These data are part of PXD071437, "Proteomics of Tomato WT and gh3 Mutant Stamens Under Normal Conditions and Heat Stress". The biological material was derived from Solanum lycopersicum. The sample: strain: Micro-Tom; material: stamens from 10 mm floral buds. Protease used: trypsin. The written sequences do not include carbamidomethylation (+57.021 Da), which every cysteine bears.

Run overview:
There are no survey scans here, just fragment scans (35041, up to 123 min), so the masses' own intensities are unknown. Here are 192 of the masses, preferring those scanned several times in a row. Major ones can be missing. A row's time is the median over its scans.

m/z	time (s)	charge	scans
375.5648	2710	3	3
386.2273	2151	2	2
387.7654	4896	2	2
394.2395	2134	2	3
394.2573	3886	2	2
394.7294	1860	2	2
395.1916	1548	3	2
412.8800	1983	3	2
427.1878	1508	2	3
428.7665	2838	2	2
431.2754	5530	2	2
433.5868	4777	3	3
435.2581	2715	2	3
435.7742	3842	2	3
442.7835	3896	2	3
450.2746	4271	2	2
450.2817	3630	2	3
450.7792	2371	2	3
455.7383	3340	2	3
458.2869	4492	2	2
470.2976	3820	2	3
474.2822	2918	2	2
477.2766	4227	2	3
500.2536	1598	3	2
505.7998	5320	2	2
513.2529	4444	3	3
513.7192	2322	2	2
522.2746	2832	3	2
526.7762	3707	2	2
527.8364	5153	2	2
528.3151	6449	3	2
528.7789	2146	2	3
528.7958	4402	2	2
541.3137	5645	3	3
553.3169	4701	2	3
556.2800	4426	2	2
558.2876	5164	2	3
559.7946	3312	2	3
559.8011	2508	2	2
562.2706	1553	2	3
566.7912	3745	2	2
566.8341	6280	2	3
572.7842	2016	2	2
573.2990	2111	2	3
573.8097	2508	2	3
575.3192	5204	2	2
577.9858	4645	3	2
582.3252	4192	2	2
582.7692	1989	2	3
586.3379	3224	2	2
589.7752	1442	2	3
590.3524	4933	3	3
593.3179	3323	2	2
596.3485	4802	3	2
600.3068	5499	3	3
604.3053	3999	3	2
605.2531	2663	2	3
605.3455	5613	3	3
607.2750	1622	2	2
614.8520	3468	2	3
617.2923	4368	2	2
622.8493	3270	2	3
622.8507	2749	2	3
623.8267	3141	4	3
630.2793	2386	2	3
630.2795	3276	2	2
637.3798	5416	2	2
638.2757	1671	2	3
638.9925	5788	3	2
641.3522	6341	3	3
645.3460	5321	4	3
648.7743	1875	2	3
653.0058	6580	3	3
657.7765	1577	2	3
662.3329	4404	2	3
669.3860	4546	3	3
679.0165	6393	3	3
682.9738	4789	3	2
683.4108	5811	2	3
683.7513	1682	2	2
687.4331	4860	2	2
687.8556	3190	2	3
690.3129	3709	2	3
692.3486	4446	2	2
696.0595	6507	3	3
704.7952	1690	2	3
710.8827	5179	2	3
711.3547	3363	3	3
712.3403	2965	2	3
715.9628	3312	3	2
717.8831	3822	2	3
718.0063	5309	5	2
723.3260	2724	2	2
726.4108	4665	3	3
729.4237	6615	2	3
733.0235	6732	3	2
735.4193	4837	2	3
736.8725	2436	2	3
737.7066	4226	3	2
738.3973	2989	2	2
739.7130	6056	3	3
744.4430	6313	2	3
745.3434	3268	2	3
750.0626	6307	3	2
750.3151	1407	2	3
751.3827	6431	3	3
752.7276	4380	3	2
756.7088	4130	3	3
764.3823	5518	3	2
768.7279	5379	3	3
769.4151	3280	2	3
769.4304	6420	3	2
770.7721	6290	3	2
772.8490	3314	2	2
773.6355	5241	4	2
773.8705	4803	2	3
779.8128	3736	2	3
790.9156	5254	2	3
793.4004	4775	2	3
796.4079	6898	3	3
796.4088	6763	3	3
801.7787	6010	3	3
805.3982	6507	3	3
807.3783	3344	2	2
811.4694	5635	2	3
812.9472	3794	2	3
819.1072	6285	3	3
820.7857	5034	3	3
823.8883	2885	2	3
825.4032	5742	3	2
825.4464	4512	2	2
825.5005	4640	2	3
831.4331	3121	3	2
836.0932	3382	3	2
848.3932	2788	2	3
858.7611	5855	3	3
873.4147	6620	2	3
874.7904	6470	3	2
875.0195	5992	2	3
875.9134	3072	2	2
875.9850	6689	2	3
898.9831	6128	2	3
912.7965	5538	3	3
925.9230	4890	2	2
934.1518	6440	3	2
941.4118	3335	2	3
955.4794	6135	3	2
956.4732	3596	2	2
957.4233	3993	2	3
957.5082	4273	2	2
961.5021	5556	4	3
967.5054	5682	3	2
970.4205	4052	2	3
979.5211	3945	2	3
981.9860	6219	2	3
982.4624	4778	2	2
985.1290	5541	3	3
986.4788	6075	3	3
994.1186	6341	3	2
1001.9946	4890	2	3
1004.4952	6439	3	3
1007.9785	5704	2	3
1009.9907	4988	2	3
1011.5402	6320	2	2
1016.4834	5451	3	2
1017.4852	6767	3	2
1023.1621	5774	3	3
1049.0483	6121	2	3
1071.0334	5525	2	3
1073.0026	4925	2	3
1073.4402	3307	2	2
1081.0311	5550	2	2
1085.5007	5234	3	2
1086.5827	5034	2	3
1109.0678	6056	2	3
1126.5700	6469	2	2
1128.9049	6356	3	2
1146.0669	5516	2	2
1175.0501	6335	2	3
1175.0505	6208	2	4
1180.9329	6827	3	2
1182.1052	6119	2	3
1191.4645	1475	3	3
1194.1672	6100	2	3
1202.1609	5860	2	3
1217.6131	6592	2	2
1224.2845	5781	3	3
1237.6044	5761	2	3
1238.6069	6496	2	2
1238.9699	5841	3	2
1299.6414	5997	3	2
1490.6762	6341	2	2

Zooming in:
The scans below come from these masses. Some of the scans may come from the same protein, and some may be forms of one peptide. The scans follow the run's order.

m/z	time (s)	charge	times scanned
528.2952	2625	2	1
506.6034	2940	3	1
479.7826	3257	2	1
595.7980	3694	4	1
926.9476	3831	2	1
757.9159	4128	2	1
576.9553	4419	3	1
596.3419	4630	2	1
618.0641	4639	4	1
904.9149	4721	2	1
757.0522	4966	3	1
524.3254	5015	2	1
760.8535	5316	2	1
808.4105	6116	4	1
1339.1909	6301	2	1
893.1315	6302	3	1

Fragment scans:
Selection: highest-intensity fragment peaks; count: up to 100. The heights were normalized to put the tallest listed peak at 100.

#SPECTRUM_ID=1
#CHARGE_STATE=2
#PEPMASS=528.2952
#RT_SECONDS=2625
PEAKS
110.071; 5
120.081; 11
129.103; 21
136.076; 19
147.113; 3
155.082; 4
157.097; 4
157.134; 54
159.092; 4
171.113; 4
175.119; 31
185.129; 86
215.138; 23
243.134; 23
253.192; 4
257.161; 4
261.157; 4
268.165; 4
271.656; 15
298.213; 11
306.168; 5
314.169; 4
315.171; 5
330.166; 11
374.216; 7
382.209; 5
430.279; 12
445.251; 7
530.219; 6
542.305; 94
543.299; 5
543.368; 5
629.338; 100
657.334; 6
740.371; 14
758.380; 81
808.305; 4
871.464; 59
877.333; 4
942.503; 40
Top candidate: IALESPAGAAR (confidence 99%)
Protein: ATP-dependent Clp protease proteolytic subunit (LOC101261350, A0A3Q7HVD5)
Labelled peaks:
a(2) 157.134
y(1) 175.119
b(2) 185.129
int. LE-28 215.138
int. LE 243.134
y(6)(2+) 271.656
b(3) 298.213
y(7)-18(2+) 306.168
int. ALE 314.169
y(7)(2+) 315.171
int. LES 330.166
y(4) 374.216
y(5) 445.251
y(6) 542.305
y(7) 629.338
y(8)-18 740.371
y(8) 758.380
y(9) 871.464
y(10) 942.503

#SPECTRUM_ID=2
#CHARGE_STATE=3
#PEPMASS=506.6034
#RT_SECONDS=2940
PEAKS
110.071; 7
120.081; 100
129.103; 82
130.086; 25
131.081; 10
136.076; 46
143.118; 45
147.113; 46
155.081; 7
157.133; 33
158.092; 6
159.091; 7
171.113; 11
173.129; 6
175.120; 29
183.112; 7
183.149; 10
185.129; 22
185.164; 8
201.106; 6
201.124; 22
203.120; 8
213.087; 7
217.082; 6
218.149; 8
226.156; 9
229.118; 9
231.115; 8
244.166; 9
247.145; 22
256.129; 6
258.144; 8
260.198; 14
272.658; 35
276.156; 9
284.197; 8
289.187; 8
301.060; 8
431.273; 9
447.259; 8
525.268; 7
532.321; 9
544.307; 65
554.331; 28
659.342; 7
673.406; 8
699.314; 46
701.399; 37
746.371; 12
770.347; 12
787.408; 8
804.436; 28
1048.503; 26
Top candidate: KPGLSAFASDPASAAK (confidence 99%)
Protein: Apyrase (LOC101262543, A0A3Q7IG95)
Labelled peaks:
Imm-F 120.081
y(1)-18 129.103
y(1)-17 130.086
y(1) 147.113
y(2)-17 201.124
y(2) 218.149
b(2) 226.156
int. PAS 256.129
int. GLS 258.144
y(6)(2+) 272.658
y(3) 289.187
y(5) 447.259
y(6) 544.307
b(6) 554.331
y(7) 659.342
a(7) 673.406
b(7) 701.399
y(8) 746.371
Apparently also in the isolation window: GILAIDESNATAGKR, 3+, precursor 505.94. Ions: b(2) 171.113, y(1) 175.120, b(3) 284.197, y(4) 431.273, y(5) 532.321, y(8) 804.436, y(10) 1048.503

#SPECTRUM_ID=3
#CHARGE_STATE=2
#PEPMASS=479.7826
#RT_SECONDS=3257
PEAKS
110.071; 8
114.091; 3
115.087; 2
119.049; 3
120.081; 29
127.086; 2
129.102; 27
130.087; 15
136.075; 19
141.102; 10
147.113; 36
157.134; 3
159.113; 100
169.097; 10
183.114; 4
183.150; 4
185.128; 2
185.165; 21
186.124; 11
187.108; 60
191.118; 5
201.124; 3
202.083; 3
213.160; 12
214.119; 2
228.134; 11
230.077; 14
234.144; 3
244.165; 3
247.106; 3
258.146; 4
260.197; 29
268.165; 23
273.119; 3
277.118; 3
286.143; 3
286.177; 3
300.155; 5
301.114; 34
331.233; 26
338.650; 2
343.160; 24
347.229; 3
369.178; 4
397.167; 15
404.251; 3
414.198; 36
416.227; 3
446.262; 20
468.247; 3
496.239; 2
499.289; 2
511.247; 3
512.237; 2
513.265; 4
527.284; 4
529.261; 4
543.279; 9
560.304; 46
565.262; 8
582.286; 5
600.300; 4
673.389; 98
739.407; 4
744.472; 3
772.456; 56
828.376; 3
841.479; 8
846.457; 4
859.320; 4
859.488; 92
Top candidate: VSVNVLEAK (confidence 95%)
Protein: Phytocyanin domain-containing protein (LOC101257640, K4DFY1)
Labelled peaks:
y(1)-18 129.102
y(1)-17 130.087
y(1) 147.113
a(2) 159.113
b(2)-18 169.097
int. VL-28 185.165
int. VN-28 186.124
b(2) 187.108
y(2)-17 201.124
int. VL 213.160
int. VN 214.119
b(3)-18 268.165
b(3) 286.177
b(5) 499.289
y(6) 673.389
y(7) 772.456
y(8)-18 841.479
y(8) 859.488

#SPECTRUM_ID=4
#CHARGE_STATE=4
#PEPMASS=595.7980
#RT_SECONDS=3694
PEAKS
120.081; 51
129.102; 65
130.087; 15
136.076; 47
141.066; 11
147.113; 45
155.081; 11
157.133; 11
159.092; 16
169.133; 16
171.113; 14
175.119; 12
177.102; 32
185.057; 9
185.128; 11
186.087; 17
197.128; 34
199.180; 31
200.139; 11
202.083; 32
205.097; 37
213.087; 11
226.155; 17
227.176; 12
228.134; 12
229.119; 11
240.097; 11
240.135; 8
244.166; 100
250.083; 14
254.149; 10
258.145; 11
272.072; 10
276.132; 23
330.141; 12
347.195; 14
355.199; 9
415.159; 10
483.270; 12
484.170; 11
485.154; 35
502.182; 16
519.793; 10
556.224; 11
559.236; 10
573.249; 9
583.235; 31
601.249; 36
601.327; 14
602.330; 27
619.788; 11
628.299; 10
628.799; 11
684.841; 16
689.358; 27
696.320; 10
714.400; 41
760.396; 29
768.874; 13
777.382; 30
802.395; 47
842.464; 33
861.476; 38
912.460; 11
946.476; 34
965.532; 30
Top candidate: QEEDVIIANLDADNHKDLAEK (confidence 90%)
Protein: protein disulfide-isomerase (LOC101244123, A0A3Q7ENV3)
Labelled peaks:
y(1)-18 129.102
y(1)-17 130.087
y(1) 147.113
b(2)-18 240.097
y(2)-18 258.145
y(3) 347.195
b(4)-18 484.170
b(4)-17 485.154
b(4) 502.182
a(5) 573.249
b(5)-18 583.235
b(5) 601.249
y(11)-17(2+) 619.788
y(11)(2+) 628.299
y(11)(2+) isotope 628.799
y(12)(2+) 684.841
b(6)-18 696.320
y(14)-17(2+) 768.874
y(14)(2+) 777.382
Apparently also in the isolation window: MNWASLGAGER, 2+, precursor 596.28. Ions: y(1) 175.119, y(6) 602.330, y(7) 689.358, y(8) 760.396, y(9) 946.476

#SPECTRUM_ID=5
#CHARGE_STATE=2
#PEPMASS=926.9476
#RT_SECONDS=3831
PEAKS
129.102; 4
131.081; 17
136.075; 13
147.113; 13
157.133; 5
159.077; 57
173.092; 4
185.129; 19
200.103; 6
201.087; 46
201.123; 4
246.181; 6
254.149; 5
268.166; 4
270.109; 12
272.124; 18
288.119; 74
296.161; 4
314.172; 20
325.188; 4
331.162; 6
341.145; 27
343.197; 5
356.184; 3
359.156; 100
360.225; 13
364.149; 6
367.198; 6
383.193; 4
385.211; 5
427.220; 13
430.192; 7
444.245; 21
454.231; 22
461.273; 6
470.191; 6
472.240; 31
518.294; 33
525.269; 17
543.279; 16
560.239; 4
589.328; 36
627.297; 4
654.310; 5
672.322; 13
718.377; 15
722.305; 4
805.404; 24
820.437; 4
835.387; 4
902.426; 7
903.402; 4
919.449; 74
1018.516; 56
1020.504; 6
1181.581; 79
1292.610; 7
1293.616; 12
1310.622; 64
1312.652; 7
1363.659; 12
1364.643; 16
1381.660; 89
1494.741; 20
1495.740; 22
Top candidate: SAEALAEYVNSEAGTNVK (confidence 99%)
Protein: protein disulfide-isomerase (LOC101244123, A0A3Q7ENV3)
Labelled peaks:
y(1)-18 129.102
a(2) 131.081
Imm-Y 136.075
y(1) 147.113
int. AL-28 157.133
b(2) 159.077
int. AE-28 173.092
int. AL 185.129
int. AE 201.087
y(2) 246.181
b(3)-18 270.109
int. AEA 272.124
b(3) 288.119
int. EAL-18 296.161
int. EAL 314.172
a(4) 331.162
b(4)-18 341.145
y(3)-17 343.197
b(4) 359.156
y(3) 360.225
int. AEY 364.149
int. AEAL 385.211
int. VNSE 430.192
y(4)-17 444.245
b(5)-18 454.231
y(4) 461.273
b(5) 472.240
y(5) 518.294
b(6)-18 525.269
b(6) 543.279
y(6) 589.328
b(7)-18 654.310
b(7) 672.322
y(7) 718.377
y(8) 805.404
b(8) 835.387
y(9)-17 902.426
y(9) 919.449
y(10) 1018.516
y(11) 1181.581
y(12)-18 1292.610
y(12) 1310.622
y(13)-18 1363.659
y(13)-17 1364.643
y(13) 1381.660
y(14) 1494.741
y(14) isotope 1495.740

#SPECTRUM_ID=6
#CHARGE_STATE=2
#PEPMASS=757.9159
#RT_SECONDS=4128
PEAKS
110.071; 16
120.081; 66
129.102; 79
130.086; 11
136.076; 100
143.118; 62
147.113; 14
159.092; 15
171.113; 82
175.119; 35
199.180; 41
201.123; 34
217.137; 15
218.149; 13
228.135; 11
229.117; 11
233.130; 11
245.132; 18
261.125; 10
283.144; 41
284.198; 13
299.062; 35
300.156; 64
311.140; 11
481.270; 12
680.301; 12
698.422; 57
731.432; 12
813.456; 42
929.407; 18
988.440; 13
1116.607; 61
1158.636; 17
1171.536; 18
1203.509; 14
Top candidate: AVEVGFVDPNVAVAK (confidence 99%)
Protein: Apyrase (LOC101262543, A0A3Q7IG95)
Labelled peaks:
Imm-F 120.081
y(1)-18 129.102
y(1)-17 130.086
a(2) 143.118
y(1) 147.113
b(2) 171.113
y(2)-17 201.123
y(2) 218.149
int. VE 229.117
b(3) 300.156
y(7) 698.422
y(8) 813.456
y(11) 1116.607

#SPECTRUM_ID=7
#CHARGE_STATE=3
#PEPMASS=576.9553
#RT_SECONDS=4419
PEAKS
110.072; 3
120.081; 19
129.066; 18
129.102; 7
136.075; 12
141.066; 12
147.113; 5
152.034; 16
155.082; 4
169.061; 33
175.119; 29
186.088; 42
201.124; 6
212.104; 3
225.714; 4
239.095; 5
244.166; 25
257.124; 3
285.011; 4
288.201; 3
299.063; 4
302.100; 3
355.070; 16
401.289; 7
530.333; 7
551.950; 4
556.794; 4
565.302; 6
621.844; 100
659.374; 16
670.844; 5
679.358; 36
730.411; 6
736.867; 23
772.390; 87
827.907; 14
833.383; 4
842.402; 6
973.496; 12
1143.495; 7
Top candidate: GQADDIRNEAEELLR (confidence 99%)
Protein: ATP-dependent Clp protease proteolytic subunit (LOC101261350, A0A3Q7HVD5)
Labelled peaks:
b(2)-17 169.061
y(1) 175.119
b(2) 186.088
b(3) 257.124
y(2) 288.201
int. ADD 302.100
y(3) 401.289
y(4) 530.333
y(9)-17(2+) 556.794
y(9)(2+) 565.302
y(10)(2+) 621.844
y(5) 659.374
y(11)-17(2+) 670.844
y(11)(2+) 679.358
y(6) 730.411
y(12)(2+) 736.867
y(13)(2+) 772.390
y(14)-17(2+) 827.907
y(8) 973.496

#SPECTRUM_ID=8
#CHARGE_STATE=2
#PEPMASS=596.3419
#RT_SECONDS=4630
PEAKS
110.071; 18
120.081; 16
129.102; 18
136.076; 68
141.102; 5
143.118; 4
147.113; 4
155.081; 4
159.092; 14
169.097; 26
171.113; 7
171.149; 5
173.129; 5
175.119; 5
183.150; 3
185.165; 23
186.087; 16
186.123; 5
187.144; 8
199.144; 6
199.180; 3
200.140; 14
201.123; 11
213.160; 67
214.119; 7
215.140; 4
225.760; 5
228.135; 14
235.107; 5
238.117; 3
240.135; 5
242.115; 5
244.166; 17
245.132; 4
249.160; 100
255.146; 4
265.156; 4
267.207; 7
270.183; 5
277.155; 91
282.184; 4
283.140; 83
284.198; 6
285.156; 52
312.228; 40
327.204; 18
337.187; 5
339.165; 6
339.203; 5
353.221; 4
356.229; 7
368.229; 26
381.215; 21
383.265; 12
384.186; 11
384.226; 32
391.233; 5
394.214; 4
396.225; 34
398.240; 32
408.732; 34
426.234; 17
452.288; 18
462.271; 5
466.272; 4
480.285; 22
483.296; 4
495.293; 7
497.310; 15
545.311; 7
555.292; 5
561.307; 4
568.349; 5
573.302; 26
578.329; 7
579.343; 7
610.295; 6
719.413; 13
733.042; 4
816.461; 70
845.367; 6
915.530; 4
Top candidate: LYVPGSLAFPK (confidence 99%)
Protein: peptidylprolyl isomerase (FKBP16-3, A0A3Q7G1J0)
Labelled peaks:
Imm-F 120.081
y(1)-18 129.102
Imm-Y 136.076
y(1) 147.113
int. PGS 242.115
y(2) 244.166
a(2) 249.160
b(2) 277.155
y(3) 391.233
y(8)(2+) 408.732
int. PGSLA 426.234
y(4) 462.271
int. PGSLAF 573.302
y(7) 719.413
y(8) 816.461
y(9) 915.530

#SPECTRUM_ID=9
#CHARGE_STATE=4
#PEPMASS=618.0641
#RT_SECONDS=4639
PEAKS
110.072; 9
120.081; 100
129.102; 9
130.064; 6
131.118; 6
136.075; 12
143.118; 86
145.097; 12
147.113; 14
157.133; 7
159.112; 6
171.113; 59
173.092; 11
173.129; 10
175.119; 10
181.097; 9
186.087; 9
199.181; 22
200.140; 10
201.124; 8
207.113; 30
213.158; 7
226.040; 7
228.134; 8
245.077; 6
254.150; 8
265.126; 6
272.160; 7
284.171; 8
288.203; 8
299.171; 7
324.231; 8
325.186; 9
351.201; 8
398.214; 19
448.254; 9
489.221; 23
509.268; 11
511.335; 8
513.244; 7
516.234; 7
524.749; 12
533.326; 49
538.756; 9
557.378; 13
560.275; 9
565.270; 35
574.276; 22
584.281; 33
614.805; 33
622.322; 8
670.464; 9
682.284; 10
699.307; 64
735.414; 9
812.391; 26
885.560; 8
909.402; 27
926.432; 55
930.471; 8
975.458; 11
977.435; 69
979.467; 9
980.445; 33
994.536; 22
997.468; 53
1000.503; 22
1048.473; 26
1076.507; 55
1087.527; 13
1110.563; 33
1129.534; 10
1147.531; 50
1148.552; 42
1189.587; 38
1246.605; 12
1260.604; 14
Top candidate: VATAFRQEEDVIIANLDADNHK (confidence 99%)
Protein: protein disulfide-isomerase (LOC101244123, A0A3Q7ENV3)
Labelled peaks:
Imm-H 110.072
Imm-F 120.081
y(1)-18 129.102
a(2) 143.118
int. AT-28 145.097
y(1) 147.113
b(2) 171.113
int. AT 173.092
int. AN 186.087
int. NL-28 200.140
int. VI 213.158
int. NL 228.134
int. ED 245.077
b(3)-18 254.150
b(3) 272.160
y(2) 284.171
int. IAN 299.171
b(4)-18 325.186
y(3) 398.214
y(4) 513.244
b(10)-18(2+) 565.270
b(10)(2+) 574.276
y(5) 584.281
b(11)-18(2+) 614.805
y(6)-17 682.284
y(6) 699.307
y(7) 812.391
y(8)-17 909.402
y(8) 926.432
y(9)-18 979.467
y(9)-17 980.445
y(9) 997.468
y(10) 1110.563
b(10)-18 1129.534
b(10) 1147.531
b(11) 1246.605

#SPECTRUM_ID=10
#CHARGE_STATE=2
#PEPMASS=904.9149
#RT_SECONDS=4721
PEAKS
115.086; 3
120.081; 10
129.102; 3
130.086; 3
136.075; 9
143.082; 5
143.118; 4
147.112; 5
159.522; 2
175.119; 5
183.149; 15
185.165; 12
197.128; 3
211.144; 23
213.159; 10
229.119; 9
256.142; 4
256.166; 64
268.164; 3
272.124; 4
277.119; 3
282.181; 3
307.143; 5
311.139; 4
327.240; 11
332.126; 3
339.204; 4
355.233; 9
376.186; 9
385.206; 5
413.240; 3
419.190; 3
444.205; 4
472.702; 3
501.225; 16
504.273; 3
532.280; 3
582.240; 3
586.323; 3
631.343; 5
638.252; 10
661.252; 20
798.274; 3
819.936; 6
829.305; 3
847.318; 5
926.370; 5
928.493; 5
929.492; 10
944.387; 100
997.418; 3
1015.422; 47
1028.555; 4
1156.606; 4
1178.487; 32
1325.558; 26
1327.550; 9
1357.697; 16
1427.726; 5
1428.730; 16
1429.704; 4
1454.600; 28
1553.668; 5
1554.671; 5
Top candidate: AALVEFYAPWCGHCK (confidence 99%)
Protein: protein disulfide-isomerase (LOC101244123, A0A3Q7ENV3)
Labelled peaks:
a(2) 115.086
Imm-F 120.081
y(1)-18 129.102
y(1)-17 130.086
Imm-Y 136.075
b(2) 143.082
y(1) 147.112
int. LV-28 185.165
int. LV 213.159
int. VE 229.119
b(3) 256.166
int. EF 277.119
y(2) 307.143
int. FY 311.139
a(4) 327.240
b(4) 355.233
int. VEF 376.186
int. ALVE 413.240
y(3) 444.205
y(7)(2+) 472.702
y(4) 501.225
b(6) 631.343
int. PWCGH 638.252
y(5) 661.252
y(7) 944.387
y(8) 1015.422
y(9) 1178.487
y(10) 1325.558
y(11) 1454.600
y(12) 1553.668
y(12) isotope 1554.671

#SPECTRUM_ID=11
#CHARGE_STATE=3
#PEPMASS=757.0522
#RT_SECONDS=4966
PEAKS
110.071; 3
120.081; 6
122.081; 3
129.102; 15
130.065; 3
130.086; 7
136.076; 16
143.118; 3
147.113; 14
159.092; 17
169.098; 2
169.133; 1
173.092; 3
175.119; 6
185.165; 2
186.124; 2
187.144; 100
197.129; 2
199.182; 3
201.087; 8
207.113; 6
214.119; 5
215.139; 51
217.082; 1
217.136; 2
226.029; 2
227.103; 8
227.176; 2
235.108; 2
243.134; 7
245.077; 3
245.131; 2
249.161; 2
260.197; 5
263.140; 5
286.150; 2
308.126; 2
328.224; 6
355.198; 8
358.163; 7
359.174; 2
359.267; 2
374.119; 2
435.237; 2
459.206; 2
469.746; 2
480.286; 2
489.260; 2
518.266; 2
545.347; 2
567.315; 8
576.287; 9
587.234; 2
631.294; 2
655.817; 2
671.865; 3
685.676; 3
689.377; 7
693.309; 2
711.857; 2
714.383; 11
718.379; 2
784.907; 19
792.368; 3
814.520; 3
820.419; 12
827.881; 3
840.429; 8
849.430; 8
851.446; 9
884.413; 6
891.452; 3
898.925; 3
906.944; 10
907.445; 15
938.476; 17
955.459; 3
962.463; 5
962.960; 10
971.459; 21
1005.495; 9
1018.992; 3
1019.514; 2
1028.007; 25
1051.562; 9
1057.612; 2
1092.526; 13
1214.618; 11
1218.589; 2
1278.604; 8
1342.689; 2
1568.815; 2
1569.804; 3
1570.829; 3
Top candidate: unidentified

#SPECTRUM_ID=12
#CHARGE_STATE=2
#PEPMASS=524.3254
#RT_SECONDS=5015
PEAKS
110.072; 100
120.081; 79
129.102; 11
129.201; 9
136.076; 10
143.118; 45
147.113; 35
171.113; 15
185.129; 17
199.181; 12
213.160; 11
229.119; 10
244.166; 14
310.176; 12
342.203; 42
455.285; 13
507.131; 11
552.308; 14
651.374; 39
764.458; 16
Top candidate: GLIIVELYK (confidence 98%)
Protein: Peptidyl-prolyl cis-trans isomerase (LOC101257104, A0A3Q7HWU3)
Labelled peaks:
y(1)-18 129.102
Imm-Y 136.076
a(2) 143.118
y(1) 147.113
b(2) 171.113
y(2) 310.176
int. IVE 342.203
int. IIVE 455.285
y(4) 552.308
y(5) 651.374
y(6) 764.458

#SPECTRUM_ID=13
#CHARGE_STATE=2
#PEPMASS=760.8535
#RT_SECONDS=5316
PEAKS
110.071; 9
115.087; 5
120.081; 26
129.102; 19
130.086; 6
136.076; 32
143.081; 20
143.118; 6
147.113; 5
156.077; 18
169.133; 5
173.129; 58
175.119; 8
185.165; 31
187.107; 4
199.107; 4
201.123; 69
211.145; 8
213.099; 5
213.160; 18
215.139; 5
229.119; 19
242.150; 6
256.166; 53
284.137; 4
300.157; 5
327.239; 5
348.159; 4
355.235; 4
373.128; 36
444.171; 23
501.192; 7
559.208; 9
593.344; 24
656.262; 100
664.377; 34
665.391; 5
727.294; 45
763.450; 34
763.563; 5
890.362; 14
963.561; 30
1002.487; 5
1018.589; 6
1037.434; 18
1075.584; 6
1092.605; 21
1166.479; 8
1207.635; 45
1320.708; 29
Compared with scan 10, the neutral mass is about 288.12 Da lighter. The peaks in common include that scan's b(2), b(3) and b(4). Moved by the same mass: that scan's y(3) to 156.077 (y(1) here), y(4) to 213.099 (y(2) here), y(5) to 373.128 (y(3) here), y(7) to 656.262 (y(5) here), y(8) to 727.294 (y(6) here).
Top candidate: AALVEFYAPWCGH (confidence 99%)
Protein: protein disulfide-isomerase (LOC101244123, A0A3Q7ENV3)
Labelled peaks:
Imm-H 110.071
a(2) 115.087
Imm-F 120.081
Imm-Y 136.076
b(2) 143.081
y(1) 156.077
int. LV-28 185.165
int. VE-28 201.123
y(2) 213.099
int. LV 213.160
int. VE 229.119
b(3) 256.166
int. PW 284.137
a(4) 327.239
b(4) 355.235
y(3) 373.128
int. PWC 444.171
int. PWCG 501.192
y(4) 559.208
y(5) 656.262
y(6) 727.294
y(7) 890.362
y(8) 1037.434
y(9) 1166.479

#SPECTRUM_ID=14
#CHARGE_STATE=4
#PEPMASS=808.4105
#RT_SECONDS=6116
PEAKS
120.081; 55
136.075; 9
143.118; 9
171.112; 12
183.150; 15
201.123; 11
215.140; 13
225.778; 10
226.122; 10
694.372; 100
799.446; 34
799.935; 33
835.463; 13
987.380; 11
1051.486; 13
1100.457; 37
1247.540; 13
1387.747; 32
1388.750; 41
Top candidate: TNHEGEGFDLFITTAPIPDLNDKINVFGR (confidence 60%)
Protein: Peptidyl-prolyl cis-trans isomerase (LOC101257104, A0A3Q7HWU3), if the peptide is right
Labelled peaks:
Imm-F 120.081
int. IT 215.140
y(12)(2+) 694.372
y(14)(2+) 799.446
b(9) 987.380
b(10) 1100.457
b(11) 1247.540
y(12) 1387.747
y(12) isotope 1388.750

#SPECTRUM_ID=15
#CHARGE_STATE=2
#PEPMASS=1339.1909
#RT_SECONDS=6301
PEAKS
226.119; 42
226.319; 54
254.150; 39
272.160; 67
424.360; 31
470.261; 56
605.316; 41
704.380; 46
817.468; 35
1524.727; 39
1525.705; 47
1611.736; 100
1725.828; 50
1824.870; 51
Top candidate: IASIPSSVVVLSSDNFDEIVLDETK (confidence 90%)
Protein: protein disulfide-isomerase (LOC101244123, A0A3Q7ENV3)
Labelled peaks:
b(3)-18 254.150
b(3) 272.160
int. PSSVV 470.261
y(5) 605.316
y(6) 704.380
y(7) 817.468
y(13) 1524.727
y(14) 1611.736

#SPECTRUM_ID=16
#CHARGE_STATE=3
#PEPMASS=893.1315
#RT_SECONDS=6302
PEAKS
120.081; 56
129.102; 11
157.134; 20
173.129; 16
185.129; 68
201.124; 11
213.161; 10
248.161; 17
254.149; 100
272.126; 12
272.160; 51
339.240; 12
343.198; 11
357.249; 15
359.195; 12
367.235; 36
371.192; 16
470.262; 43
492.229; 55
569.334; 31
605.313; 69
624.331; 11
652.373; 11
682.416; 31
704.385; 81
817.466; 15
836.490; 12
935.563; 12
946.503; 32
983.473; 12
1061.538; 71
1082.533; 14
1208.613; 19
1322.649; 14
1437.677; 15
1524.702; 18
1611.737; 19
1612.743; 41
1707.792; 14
The same neutral mass as scan 15, in a different charge state and at about the same time. The peaks in common include scan 15's b(3), y(5), y(6), y(7), y(13) and y(14).
Top candidate: IASIPSSVVVLSSDNFDEIVLDETK (confidence 99%)
Protein: protein disulfide-isomerase (LOC101244123, A0A3Q7ENV3)
Labelled peaks:
Imm-F 120.081
y(1)-18 129.102
a(2) 157.134
int. SI-28 173.129
b(2) 185.129
int. SI 201.124
int. VL 213.161
y(2) 248.161
b(3)-18 254.149
int. PSS 272.126
b(3) 272.160
y(3)-18 359.195
b(4)-18 367.235
int. PSSV 371.192
int. PSSVV 470.262
y(4) 492.229
b(6) 569.334
y(5) 605.313
y(6) 704.385
y(7) 817.466
b(9)-18 836.490
b(10)-18 935.563
y(8) 946.503
y(9) 1061.538
y(10) 1208.613
y(11) 1322.649
y(12) 1437.677
y(13) 1524.702
y(14) 1611.737
y(15)-17 1707.792

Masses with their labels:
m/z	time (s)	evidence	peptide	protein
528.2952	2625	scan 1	IALESPAGAAR	ATP-dependent Clp protease proteolytic subunit (A0A3Q7HVD5)
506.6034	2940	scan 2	KPGLSAFASDPASAAK	Apyrase (A0A3Q7IG95)
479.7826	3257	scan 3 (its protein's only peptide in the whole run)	VSVNVLEAK	Phytocyanin domain-containing protein (K4DFY1) (rests on one peptide)
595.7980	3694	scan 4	QEEDVIIANLDADNHKDLAEK	protein disulfide-isomerase (A0A3Q7ENV3)
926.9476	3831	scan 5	SAEALAEYVNSEAGTNVK	protein disulfide-isomerase (A0A3Q7ENV3)
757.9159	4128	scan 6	AVEVGFVDPNVAVAK	Apyrase (A0A3Q7IG95)
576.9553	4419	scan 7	GQADDIRNEAEELLR	ATP-dependent Clp protease proteolytic subunit (A0A3Q7HVD5)
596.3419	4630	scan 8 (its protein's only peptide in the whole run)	LYVPGSLAFPK	FKBP16-3 (rests on one peptide)
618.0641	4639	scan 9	VATAFRQEEDVIIANLDADNHK	protein disulfide-isomerase (A0A3Q7ENV3)
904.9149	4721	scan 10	AALVEFYAPWCGHCK	protein disulfide-isomerase (A0A3Q7ENV3)
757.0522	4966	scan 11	no label	-
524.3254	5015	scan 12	GLIIVELYK	Peptidyl-prolyl cis-trans isomerase (A0A3Q7HWU3)
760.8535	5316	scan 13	AALVEFYAPWCGH	protein disulfide-isomerase (A0A3Q7ENV3)
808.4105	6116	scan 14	TNHEGEGFDLFITTAPIPDLNDKINVFGR (uncertain)	Peptidyl-prolyl cis-trans isomerase (A0A3Q7HWU3), if the peptide is right
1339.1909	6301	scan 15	IASIPSSVVVLSSDNFDEIVLDETK	protein disulfide-isomerase (A0A3Q7ENV3)
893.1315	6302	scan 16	IASIPSSVVVLSSDNFDEIVLDETK	protein disulfide-isomerase (A0A3Q7ENV3)

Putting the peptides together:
- Scans 1 and 7: 2 peptides of ATP-dependent Clp protease proteolytic subunit (LOC101261350, A0A3Q7HVD5). These scans cover residues 200-225 of its 289 residues.
- Scans 2 and 6: 2 peptides of Apyrase (LOC101262543, A0A3Q7IG95). These scans cover residues 116-131 and 377-391 of its 480 residues.
- Scans 4, 5, 9, 10, 13, 15 and 16: 6 peptides of protein disulfide-isomerase (LOC101244123, A0A3Q7ENV3). These scans cover residues 43-57, 119-161 and 185-211 of its 359 residues.